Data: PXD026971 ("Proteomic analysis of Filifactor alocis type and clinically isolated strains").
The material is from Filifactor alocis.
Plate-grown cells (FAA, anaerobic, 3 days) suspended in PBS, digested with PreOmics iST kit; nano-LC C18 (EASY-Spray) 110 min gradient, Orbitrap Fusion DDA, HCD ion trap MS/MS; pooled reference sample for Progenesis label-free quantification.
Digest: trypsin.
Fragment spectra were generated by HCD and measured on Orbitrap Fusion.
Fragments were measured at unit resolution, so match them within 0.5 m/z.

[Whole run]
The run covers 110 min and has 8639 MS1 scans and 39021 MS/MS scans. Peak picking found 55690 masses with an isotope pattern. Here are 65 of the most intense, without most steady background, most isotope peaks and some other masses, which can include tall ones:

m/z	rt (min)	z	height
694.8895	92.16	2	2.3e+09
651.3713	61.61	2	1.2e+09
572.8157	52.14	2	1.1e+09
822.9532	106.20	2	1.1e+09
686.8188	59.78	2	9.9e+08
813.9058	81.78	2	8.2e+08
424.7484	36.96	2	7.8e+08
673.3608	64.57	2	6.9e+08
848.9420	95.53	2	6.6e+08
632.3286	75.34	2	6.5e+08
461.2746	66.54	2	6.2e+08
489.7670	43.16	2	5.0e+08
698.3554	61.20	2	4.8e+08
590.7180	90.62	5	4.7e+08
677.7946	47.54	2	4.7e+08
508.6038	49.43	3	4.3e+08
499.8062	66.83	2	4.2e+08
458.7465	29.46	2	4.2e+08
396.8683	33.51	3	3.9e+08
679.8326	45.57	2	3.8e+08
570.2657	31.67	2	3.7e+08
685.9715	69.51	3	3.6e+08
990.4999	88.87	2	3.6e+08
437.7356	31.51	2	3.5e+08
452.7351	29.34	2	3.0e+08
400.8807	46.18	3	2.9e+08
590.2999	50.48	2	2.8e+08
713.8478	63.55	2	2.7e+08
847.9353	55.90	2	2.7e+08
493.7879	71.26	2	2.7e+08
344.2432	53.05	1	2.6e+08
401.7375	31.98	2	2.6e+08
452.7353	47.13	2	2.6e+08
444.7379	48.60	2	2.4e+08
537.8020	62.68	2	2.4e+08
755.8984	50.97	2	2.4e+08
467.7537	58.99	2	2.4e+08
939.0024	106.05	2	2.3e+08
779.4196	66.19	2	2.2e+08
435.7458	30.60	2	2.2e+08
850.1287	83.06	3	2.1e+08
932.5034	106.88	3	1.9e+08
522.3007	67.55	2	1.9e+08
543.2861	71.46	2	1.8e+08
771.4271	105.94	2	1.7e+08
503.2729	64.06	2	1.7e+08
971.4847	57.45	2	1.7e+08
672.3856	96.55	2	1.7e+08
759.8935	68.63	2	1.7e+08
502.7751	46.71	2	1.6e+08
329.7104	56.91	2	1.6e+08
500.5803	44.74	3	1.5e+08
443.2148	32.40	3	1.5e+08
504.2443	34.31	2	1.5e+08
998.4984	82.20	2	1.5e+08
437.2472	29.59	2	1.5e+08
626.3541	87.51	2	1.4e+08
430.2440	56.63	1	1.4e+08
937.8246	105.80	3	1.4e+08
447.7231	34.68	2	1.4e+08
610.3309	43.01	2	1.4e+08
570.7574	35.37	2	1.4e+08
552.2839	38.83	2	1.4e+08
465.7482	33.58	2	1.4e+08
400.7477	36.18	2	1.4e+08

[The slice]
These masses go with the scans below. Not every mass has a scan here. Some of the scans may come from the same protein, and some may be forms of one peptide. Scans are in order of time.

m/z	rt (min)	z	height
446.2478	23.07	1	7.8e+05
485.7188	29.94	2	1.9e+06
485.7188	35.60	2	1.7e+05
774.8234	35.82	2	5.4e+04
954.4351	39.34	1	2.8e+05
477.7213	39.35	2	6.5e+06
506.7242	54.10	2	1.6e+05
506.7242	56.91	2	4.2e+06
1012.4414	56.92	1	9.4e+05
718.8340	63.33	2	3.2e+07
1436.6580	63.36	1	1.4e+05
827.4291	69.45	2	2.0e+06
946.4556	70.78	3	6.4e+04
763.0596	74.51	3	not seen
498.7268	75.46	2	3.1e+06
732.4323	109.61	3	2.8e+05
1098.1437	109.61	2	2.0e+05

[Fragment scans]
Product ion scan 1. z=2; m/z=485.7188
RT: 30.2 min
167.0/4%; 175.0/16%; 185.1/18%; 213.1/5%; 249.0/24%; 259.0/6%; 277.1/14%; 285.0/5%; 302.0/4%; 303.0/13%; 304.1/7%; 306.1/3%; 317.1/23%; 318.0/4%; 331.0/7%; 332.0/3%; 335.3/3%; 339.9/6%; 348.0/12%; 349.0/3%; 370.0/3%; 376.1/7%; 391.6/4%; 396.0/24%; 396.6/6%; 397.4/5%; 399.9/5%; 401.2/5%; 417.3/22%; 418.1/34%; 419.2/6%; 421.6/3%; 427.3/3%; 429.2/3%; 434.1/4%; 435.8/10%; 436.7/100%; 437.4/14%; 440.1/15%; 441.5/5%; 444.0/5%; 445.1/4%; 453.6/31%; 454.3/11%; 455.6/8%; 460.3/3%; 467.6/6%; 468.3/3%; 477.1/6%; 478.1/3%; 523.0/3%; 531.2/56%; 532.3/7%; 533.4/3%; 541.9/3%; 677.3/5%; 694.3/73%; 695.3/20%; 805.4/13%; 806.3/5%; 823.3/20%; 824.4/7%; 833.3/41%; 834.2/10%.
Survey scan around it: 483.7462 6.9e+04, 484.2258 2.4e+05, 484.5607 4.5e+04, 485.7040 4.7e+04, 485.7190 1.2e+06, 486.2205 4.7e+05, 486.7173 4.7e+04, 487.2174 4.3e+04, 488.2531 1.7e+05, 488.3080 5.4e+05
Fragment ions: 175.0 y1, 304.1 y2, 418.1 y3, 531.2 y4, 694.3 y5, 823.3 y6, 277.1 b2, 440.1 b3, 401.2 y3-NH3, 677.3 y5-NH3, 805.4 y6-H2O, 259.0 b2-H2O, 249.0 a2, 419.2 y3 isotope, 532.3 y4 isotope, 695.3 y5 isotope, 824.4 y6 isotope
ID: M[+15.9949]EYLNER (near certain)
Protein: AraC family transcriptional regulator (HMPREF0389_01540, D6GTV1)

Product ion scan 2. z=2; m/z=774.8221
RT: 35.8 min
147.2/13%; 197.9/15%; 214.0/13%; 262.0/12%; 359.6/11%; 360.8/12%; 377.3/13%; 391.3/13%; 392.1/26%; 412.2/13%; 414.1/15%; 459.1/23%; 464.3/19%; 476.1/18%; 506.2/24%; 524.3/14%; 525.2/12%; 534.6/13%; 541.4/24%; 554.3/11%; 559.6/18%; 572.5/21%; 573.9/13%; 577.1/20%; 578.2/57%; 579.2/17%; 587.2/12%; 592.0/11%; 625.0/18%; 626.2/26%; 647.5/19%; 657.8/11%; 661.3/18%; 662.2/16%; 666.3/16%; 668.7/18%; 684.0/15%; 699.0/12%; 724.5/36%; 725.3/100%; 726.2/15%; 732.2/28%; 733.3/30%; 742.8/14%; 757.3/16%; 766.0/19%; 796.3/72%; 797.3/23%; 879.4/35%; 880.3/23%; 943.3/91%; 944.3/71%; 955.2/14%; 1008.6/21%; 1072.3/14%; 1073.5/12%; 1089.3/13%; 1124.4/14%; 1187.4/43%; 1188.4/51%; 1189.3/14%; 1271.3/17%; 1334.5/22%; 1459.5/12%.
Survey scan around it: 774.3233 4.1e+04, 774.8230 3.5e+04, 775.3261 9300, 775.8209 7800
Fragment ions: none made
ID: none found

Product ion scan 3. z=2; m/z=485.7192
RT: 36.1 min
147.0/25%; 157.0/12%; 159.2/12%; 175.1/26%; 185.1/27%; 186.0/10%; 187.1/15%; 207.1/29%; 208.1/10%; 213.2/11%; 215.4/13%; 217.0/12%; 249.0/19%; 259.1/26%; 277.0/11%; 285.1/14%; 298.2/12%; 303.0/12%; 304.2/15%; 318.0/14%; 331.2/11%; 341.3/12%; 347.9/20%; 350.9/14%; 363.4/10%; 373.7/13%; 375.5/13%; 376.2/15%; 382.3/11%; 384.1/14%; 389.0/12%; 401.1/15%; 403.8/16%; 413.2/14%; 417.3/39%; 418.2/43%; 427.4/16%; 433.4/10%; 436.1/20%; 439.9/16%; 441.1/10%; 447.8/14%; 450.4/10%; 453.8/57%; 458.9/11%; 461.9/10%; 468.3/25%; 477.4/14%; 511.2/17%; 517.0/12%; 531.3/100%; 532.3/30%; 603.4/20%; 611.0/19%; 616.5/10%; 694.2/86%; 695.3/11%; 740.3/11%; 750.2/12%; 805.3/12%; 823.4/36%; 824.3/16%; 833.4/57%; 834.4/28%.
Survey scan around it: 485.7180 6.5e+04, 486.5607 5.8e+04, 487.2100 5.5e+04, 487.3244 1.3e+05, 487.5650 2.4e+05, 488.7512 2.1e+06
The same precursor as scan 1, but 6 min later. The peaks in common include scan 1's b2, y1, y2, y3, y4, y5 and y6.
Fragment ions: 175.1 y1, 304.2 y2, 418.2 y3, 531.3 y4, 694.2 y5, 347.9 y5 2+, 823.4 y6, 277.0 b2, 401.1 y3-NH3, 805.3 y6-H2O, 259.1 b2-H2O, 249.0 a2, 532.3 y4 isotope, 695.3 y5 isotope, 824.3 y6 isotope
ID: M[+15.9949]EYLNER (near certain)
Protein: AraC family transcriptional regulator (HMPREF0389_01540, D6GTV1)

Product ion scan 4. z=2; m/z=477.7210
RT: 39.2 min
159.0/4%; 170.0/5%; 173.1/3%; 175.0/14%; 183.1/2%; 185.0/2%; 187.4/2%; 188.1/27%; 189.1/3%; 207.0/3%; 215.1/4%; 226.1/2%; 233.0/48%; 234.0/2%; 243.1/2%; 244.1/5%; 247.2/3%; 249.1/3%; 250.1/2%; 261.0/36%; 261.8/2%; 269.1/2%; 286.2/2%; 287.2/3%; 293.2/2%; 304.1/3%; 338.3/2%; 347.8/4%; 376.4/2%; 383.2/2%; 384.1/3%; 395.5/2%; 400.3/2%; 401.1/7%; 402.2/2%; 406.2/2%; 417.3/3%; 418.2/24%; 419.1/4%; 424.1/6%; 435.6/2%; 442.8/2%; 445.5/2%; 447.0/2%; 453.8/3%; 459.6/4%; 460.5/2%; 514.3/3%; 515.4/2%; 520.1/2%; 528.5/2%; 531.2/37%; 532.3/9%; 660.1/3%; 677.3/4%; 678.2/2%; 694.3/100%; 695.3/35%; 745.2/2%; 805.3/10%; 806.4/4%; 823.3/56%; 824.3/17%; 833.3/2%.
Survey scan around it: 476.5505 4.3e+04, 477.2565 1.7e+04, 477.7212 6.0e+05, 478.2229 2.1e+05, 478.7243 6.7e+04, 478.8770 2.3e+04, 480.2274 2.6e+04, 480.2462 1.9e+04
Compared with scan 1, the neutral mass is about 16.00 Da lighter. Shared peaks include scan 1's y1, y2, y3, y4, y5 and y6. Moved by the same mass: scan 1's b2 to 261.0, b3 to 424.1.
Fragment ions: 175.0 y1, 304.1 y2, 418.2 y3, 531.2 y4, 694.3 y5, 823.3 y6, 261.0 b2, 424.1 b3, 401.1 y3-NH3, 514.3 y4-NH3, 677.3 y5-NH3, 805.3 y6-H2O, 233.0 a2, 402.2 y3-NH3 isotope, 419.1 y3 isotope, 532.3 y4 isotope, 678.2 y5-NH3 isotope, 695.3 y5 isotope, 806.4 y6-H2O isotope, 824.3 y6 isotope
ID: MEYLNER (near certain)
Protein: AraC family transcriptional regulator (HMPREF0389_01540, D6GTV1)

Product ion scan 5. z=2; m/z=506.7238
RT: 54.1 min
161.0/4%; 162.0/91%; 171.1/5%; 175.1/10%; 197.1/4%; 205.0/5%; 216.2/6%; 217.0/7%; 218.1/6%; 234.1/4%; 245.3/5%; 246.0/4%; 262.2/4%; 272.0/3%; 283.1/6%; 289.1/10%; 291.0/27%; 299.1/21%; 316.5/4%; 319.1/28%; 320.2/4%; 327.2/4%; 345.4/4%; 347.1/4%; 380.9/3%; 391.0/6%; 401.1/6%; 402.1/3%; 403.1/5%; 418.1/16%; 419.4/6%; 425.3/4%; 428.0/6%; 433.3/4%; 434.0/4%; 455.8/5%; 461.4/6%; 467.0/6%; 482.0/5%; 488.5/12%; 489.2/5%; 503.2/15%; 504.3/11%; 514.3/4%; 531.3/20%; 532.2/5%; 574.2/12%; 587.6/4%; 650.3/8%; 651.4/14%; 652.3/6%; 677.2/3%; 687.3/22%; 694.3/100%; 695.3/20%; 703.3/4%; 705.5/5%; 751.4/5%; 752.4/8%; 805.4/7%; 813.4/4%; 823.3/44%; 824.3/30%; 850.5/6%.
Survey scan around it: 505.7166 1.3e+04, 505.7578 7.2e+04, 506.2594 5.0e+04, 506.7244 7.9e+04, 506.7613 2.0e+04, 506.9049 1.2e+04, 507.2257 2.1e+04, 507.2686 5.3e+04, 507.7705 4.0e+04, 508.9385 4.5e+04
Against scan 3, this peptide measures about 42.01 Da heavier. The peaks in common include that scan's y1, y3, y4, y5 and y6. Shifted by that mass: scan 3's b2 to 319.1.
Fragment ions: 175.1 y1, 418.1 y3, 531.3 y4, 694.3 y5, 823.3 y6, 319.1 b2, 482.0 b3, 401.1 y3-NH3, 514.3 y4-NH3, 805.4 y6-H2O, 162.0 a1, 291.0 a2, 532.2 y4 isotope, 695.3 y5 isotope
ID: [+42.0106]-M[+15.9949]EYLNER (near certain)
Protein: AraC family transcriptional regulator (HMPREF0389_01540, D6GTV1)

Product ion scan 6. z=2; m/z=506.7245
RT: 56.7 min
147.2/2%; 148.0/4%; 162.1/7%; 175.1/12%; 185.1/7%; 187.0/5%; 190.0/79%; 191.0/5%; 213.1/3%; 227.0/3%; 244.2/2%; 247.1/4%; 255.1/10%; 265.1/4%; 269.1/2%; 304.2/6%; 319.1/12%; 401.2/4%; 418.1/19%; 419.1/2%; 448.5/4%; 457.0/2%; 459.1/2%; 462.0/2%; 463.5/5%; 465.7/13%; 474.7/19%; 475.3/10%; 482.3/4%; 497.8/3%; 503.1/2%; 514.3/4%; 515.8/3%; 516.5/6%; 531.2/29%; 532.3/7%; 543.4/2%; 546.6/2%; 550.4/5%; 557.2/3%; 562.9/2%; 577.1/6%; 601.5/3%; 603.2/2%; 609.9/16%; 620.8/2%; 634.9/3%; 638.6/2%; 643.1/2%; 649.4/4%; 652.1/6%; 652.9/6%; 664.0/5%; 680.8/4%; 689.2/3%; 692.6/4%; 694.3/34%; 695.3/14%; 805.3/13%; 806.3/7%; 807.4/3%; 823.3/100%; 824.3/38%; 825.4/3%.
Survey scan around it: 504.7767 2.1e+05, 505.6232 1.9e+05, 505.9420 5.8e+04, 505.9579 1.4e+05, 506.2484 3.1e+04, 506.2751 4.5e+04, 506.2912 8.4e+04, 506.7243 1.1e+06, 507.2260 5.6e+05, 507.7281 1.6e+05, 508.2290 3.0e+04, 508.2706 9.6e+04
Same precursor as scan 5, but 3 min later. Recurring here: scan 5's b2, b3, y1, y3, y4, y5 and y6.
Fragment ions: 175.1 y1, 304.2 y2, 418.1 y3, 531.2 y4, 694.3 y5, 823.3 y6, 190.0 b1, 319.1 b2, 482.3 b3, 401.2 y3-NH3, 805.3 y6-H2O, 577.1 b4-H2O, 419.1 y3 isotope, 532.3 y4 isotope, 695.3 y5 isotope, 824.3 y6 isotope
ID: [+42.0106]-M[+15.9949]EYLNER (near certain)
Protein: AraC family transcriptional regulator (HMPREF0389_01540, D6GTV1)

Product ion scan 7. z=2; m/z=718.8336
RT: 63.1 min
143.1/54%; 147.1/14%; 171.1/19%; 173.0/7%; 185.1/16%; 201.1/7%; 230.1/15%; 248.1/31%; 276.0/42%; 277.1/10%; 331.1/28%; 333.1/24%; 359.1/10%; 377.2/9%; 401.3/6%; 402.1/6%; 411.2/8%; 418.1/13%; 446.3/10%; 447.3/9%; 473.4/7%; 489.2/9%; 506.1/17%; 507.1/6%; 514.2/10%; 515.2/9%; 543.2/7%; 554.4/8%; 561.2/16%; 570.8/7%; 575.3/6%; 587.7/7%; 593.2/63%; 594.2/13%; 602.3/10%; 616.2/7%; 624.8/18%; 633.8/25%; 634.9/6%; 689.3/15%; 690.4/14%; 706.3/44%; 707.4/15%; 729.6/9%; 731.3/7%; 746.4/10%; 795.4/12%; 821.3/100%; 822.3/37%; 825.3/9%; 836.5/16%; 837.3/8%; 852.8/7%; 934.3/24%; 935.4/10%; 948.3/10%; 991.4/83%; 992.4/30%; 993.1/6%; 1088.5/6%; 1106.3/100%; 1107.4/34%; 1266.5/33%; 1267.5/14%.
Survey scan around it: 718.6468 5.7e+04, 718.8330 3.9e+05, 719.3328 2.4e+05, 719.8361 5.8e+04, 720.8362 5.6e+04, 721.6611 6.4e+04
Fragment ions: 147.1 y1, 248.1 y2, 377.2 y3, 506.1 y4, 593.2 y5, 706.3 y6, 821.3 y7, 411.2 y7 2+, 934.3 y8, 991.4 y9, 1106.3 y10, 1266.5 y11, 633.8 y11 2+, 171.1 b2, 331.1 b3, 616.2 b6, 731.3 b7, 230.1 y2-H2O, 359.1 y3-H2O, 489.2 y4-NH3, 575.3 y5-H2O, 689.3 y6-NH3, 402.1 y7-H2O 2+, 1088.5 y10-H2O, 624.8 y11-H2O 2+, 143.1 a2, 418.1 a4, 507.1 y4 isotope, 594.2 y5 isotope, 707.4 y6 isotope, 822.3 y7 isotope, 935.4 y8 isotope, 992.4 y9 isotope, 1107.4 y10 isotope, 1267.5 y11 isotope
ID: GLC[+57.0215]DGLDISEETK (near certain)
Protein: AraC family transcriptional regulator (HMPREF0389_01540, D6GTV1)

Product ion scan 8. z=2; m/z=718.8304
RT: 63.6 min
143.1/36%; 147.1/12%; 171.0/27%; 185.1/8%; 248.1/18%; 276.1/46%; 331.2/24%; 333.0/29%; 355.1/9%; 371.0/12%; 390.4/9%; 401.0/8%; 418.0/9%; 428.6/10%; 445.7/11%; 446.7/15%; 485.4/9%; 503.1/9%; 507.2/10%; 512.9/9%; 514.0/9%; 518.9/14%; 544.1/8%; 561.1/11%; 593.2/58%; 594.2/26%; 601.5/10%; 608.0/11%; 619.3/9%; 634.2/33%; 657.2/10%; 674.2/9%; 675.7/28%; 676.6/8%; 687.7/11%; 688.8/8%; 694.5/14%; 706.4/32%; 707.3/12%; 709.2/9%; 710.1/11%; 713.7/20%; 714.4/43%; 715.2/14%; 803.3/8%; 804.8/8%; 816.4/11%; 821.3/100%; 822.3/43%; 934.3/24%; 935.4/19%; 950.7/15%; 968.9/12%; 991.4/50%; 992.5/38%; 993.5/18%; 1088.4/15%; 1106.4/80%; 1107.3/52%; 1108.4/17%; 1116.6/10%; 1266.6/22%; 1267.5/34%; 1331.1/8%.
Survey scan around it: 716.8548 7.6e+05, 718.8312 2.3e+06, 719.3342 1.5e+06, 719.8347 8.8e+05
The same precursor as scan 7 and at about the same time. Recurring here: scan 7's y5, y6, y7, y8, y9, y10, y11 and y11 2+.
Fragment ions: 147.1 y1, 248.1 y2, 593.2 y5, 706.4 y6, 821.3 y7, 934.3 y8, 991.4 y9, 1106.4 y10, 1266.6 y11, 634.2 y11 2+, 171.0 b2, 331.2 b3, 503.1 b5, 803.3 y7-H2O, 1088.4 y10-H2O, 143.1 a2, 418.0 a4, 594.2 y5 isotope, 707.3 y6 isotope, 822.3 y7 isotope, 992.5 y9 isotope, 1107.3 y10 isotope
ID: GLC[+57.0215]DGLDISEETK (near certain)
Protein: AraC family transcriptional regulator (HMPREF0389_01540, D6GTV1)

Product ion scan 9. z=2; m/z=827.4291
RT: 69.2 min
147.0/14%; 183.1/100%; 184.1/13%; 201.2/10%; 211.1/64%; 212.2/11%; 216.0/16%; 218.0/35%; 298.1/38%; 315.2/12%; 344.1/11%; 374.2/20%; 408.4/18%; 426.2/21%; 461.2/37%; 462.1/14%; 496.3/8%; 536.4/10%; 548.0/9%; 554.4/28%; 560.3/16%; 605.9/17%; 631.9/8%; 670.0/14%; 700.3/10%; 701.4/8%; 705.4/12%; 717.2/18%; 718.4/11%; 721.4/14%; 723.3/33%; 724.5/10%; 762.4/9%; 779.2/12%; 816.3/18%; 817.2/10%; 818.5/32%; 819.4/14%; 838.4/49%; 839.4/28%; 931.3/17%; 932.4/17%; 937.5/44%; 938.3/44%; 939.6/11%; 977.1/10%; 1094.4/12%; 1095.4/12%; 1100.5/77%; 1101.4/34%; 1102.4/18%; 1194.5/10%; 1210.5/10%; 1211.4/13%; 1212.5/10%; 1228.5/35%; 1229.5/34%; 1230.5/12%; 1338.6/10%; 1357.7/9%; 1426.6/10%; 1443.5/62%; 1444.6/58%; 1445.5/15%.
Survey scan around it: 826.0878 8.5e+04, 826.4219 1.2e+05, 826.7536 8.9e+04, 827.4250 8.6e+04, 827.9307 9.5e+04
Fragment ions: 147.0 y1, 218.0 y2, 374.2 y4, 461.2 y5, 560.3 y6, 723.3 y7, 838.4 y8, 937.5 y9, 1100.5 y10, 1228.5 y11, 1443.5 y13, 211.1 b2, 298.1 b3, 426.2 b4, 554.4 b5, 717.2 b6, 816.3 b7, 931.3 b8, 1094.4 b9, 705.4 y7-H2O, 605.9 y11-H2O 2+, 1338.6 y12-H2O, 1426.6 y13-NH3, 536.4 b5-H2O, 700.3 b6-NH3, 183.1 a2, 818.5 parent-H2O 2+, 462.1 y5 isotope, 718.4 b6 isotope, 724.5 y7 isotope, 817.2 b7 isotope, 839.4 y8 isotope, 1101.4 y10 isotope, 1444.6 y13 isotope
ID: PLSQQYVDYVSGVAK (near certain)
Protein: Oligopeptide transport system permease protein OppB (oppB, D6GQ33)

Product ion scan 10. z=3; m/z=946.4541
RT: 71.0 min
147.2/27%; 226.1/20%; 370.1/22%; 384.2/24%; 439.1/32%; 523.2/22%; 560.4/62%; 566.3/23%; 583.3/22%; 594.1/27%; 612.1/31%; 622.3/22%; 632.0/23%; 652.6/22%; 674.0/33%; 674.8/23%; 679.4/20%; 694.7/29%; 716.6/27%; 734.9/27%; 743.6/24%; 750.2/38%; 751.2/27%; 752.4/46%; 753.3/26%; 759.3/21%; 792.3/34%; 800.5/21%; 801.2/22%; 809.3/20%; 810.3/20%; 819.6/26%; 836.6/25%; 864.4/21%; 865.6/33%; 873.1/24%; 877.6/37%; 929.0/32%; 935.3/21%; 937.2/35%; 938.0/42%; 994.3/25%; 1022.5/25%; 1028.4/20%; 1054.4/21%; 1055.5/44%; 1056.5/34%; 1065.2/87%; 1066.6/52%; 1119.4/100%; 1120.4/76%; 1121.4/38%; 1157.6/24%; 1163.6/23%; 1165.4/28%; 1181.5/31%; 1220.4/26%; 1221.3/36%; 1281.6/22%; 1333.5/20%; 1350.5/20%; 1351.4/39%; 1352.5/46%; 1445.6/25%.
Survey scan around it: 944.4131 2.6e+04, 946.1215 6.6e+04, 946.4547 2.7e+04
Fragment ions: none made
ID: unassigned

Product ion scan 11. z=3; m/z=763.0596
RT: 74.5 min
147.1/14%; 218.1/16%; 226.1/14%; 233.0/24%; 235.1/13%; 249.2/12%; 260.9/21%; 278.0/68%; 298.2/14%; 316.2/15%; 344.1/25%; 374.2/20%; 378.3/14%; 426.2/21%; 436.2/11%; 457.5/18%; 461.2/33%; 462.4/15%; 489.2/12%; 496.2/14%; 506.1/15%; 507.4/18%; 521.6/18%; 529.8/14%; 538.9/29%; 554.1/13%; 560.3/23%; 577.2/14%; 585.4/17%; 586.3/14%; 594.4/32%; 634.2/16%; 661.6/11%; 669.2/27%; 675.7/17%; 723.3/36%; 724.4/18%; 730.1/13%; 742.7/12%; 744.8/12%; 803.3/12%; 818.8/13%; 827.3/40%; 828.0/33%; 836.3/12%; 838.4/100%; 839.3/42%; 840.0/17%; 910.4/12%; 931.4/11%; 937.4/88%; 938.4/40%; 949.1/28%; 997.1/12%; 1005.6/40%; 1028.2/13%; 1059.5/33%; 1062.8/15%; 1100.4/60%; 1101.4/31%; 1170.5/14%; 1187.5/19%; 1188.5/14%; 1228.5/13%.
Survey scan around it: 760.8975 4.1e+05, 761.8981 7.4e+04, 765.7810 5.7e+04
Against scan 9, this peptide measures about 633.31 Da heavier. Shared peaks include scan 9's y4, y5, y6, y7, y8, y9, y10 and y11. Moved by the same mass: that scan's b3 to 931.4 (b8 here), b4 to 1059.5 (b9 here), b5 to 1187.5 (b10 here).
Fragment ions: 147.1 y1, 218.1 y2, 374.2 y4, 461.2 y5, 560.3 y6, 723.3 y7, 838.4 y8, 937.4 y9, 1100.4 y10, 1228.5 y11, 827.3 y15 2+, 949.1 y17 2+, 1005.6 y18 2+, 1062.8 y19 2+, 278.0 b2, 506.1 b4, 634.2 b5, 931.4 b8, 1059.5 b9, 1187.5 b10, 594.4 b10 2+, 675.7 b11 2+, 585.4 b10-H2O 2+, 724.4 y7 isotope, 839.3 y8 isotope, 938.4 y9 isotope, 1101.4 y10 isotope, 1188.5 b10 isotope
ID: YNLDKPLSQQYVDYVSGVAK (near certain)
Protein: Oligopeptide transport system permease protein OppB (oppB, D6GQ33)

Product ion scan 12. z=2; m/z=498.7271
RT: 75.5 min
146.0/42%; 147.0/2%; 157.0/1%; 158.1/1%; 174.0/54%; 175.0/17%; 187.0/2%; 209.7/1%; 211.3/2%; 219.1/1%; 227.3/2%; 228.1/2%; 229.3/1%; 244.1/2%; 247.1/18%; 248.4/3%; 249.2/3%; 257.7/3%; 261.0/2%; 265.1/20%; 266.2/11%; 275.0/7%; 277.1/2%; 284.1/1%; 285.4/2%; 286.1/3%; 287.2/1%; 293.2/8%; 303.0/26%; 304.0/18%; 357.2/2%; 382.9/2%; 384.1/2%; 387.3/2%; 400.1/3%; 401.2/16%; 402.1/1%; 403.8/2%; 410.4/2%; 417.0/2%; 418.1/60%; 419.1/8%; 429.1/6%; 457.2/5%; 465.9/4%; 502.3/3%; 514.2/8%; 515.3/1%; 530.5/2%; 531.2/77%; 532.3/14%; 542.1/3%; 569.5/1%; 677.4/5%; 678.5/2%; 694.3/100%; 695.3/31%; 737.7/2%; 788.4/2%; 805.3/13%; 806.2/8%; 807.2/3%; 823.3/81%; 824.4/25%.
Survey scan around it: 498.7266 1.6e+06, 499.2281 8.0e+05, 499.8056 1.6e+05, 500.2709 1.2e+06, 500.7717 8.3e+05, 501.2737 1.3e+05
Relative to scan 5, the neutral mass is about 15.99 Da lighter. The peaks in common include that scan's y1, y3, y4, y5 and y6. Moved by the same mass: that scan's b2 to 303.0, b3 to 465.9.
Fragment ions: 175.0 y1, 304.0 y2, 418.1 y3, 531.2 y4, 694.3 y5, 823.3 y6, 174.0 b1, 303.0 b2, 465.9 b3, 286.1 y2-H2O, 400.1 y3-H2O, 401.2 y3-NH3, 514.2 y4-NH3, 146.0 a1, 275.0 a2, 805.3 y6-H2O or b6-NH3, 402.1 y3-NH3 isotope, 419.1 y3 isotope, 515.3 y4-NH3 isotope, 532.3 y4 isotope, 695.3 y5 isotope, 824.4 y6 isotope
ID: [+42.0106]-MEYLNER (near certain)
Protein: AraC family transcriptional regulator (HMPREF0389_01540, D6GTV1)

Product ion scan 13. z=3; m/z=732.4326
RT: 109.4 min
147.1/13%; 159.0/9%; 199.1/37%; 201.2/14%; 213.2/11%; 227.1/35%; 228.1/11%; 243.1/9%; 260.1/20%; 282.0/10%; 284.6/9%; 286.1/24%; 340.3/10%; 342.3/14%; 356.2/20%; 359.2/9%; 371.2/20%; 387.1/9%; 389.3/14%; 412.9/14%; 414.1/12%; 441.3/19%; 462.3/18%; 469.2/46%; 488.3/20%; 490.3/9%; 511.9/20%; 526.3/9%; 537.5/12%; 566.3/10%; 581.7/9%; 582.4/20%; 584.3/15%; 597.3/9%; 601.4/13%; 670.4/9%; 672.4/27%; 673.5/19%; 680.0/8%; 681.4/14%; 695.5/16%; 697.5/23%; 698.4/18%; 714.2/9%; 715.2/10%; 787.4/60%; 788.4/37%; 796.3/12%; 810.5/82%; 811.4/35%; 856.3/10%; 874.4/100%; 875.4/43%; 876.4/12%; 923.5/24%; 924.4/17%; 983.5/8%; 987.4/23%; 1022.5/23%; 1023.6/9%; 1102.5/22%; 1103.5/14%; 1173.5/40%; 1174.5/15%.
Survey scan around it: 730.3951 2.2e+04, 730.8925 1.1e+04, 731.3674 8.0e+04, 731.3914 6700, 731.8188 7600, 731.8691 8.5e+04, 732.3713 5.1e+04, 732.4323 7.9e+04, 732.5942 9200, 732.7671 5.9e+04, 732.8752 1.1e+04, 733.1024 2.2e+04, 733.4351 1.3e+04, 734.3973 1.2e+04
Fragment ions: 147.1 y1, 260.1 y2, 389.3 y3, 488.3 y4, 601.4 y5, 672.4 y6, 787.4 y7, 874.4 y8, 987.4 y9, 1102.5 y10, 1173.5 y11, 227.1 b2, 340.3 b3, 469.2 b4, 582.4 b5, 695.5 b6, 810.5 b7, 923.5 b8, 243.1 y2-NH3, 584.3 y5-NH3, 199.1 a2, 788.4 y7 isotope, 811.4 b7 isotope, 875.4 y8 isotope, 924.4 b8 isotope, 1103.5 y10 isotope, 1174.5 y11 isotope
ID: IILELIDLVADLSDALVELK (near certain)
Protein: AraC family transcriptional regulator (HMPREF0389_01540, D6GTV1)

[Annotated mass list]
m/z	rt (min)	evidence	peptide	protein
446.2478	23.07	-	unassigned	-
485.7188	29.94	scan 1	M[+15.9949]EYLNER	AraC family transcriptional regulator (D6GTV1)
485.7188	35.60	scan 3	M[+15.9949]EYLNER	AraC family transcriptional regulator (D6GTV1)
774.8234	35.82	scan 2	unassigned	-
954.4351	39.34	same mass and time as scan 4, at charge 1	MEYLNER	AraC family transcriptional regulator (D6GTV1)
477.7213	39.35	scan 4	MEYLNER	AraC family transcriptional regulator (D6GTV1)
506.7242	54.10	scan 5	[+42.0106]-M[+15.9949]EYLNER	AraC family transcriptional regulator (D6GTV1)
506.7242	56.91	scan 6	[+42.0106]-M[+15.9949]EYLNER	AraC family transcriptional regulator (D6GTV1)
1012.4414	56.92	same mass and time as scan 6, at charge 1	[+42.0106]-M[+15.9949]EYLNER	AraC family transcriptional regulator (D6GTV1)
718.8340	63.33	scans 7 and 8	GLC[+57.0215]DGLDISEETK	AraC family transcriptional regulator (D6GTV1)
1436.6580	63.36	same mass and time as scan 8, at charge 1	GLC[+57.0215]DGLDISEETK	AraC family transcriptional regulator (D6GTV1)
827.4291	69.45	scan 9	PLSQQYVDYVSGVAK	oppB
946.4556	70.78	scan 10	unassigned	-
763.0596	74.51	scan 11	YNLDKPLSQQYVDYVSGVAK	oppB
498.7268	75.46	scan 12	[+42.0106]-MEYLNER	AraC family transcriptional regulator (D6GTV1)
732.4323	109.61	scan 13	IILELIDLVADLSDALVELK	AraC family transcriptional regulator (D6GTV1)
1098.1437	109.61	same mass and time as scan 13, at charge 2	IILELIDLVADLSDALVELK	AraC family transcriptional regulator (D6GTV1)

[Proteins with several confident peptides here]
- Scans 1, 3, 4, 5, 6, 7, 8, 12 and 13: 3 peptides of AraC family transcriptional regulator (HMPREF0389_01540, D6GTV1). These scans cover residues 1-7, 13-25 and 29-48 of its 133 residues.
- Scans 9 and 11: 2 peptides of Oligopeptide transport system permease protein OppB (oppB, D6GQ33). These scans cover residues 53-72 of its 306 residues.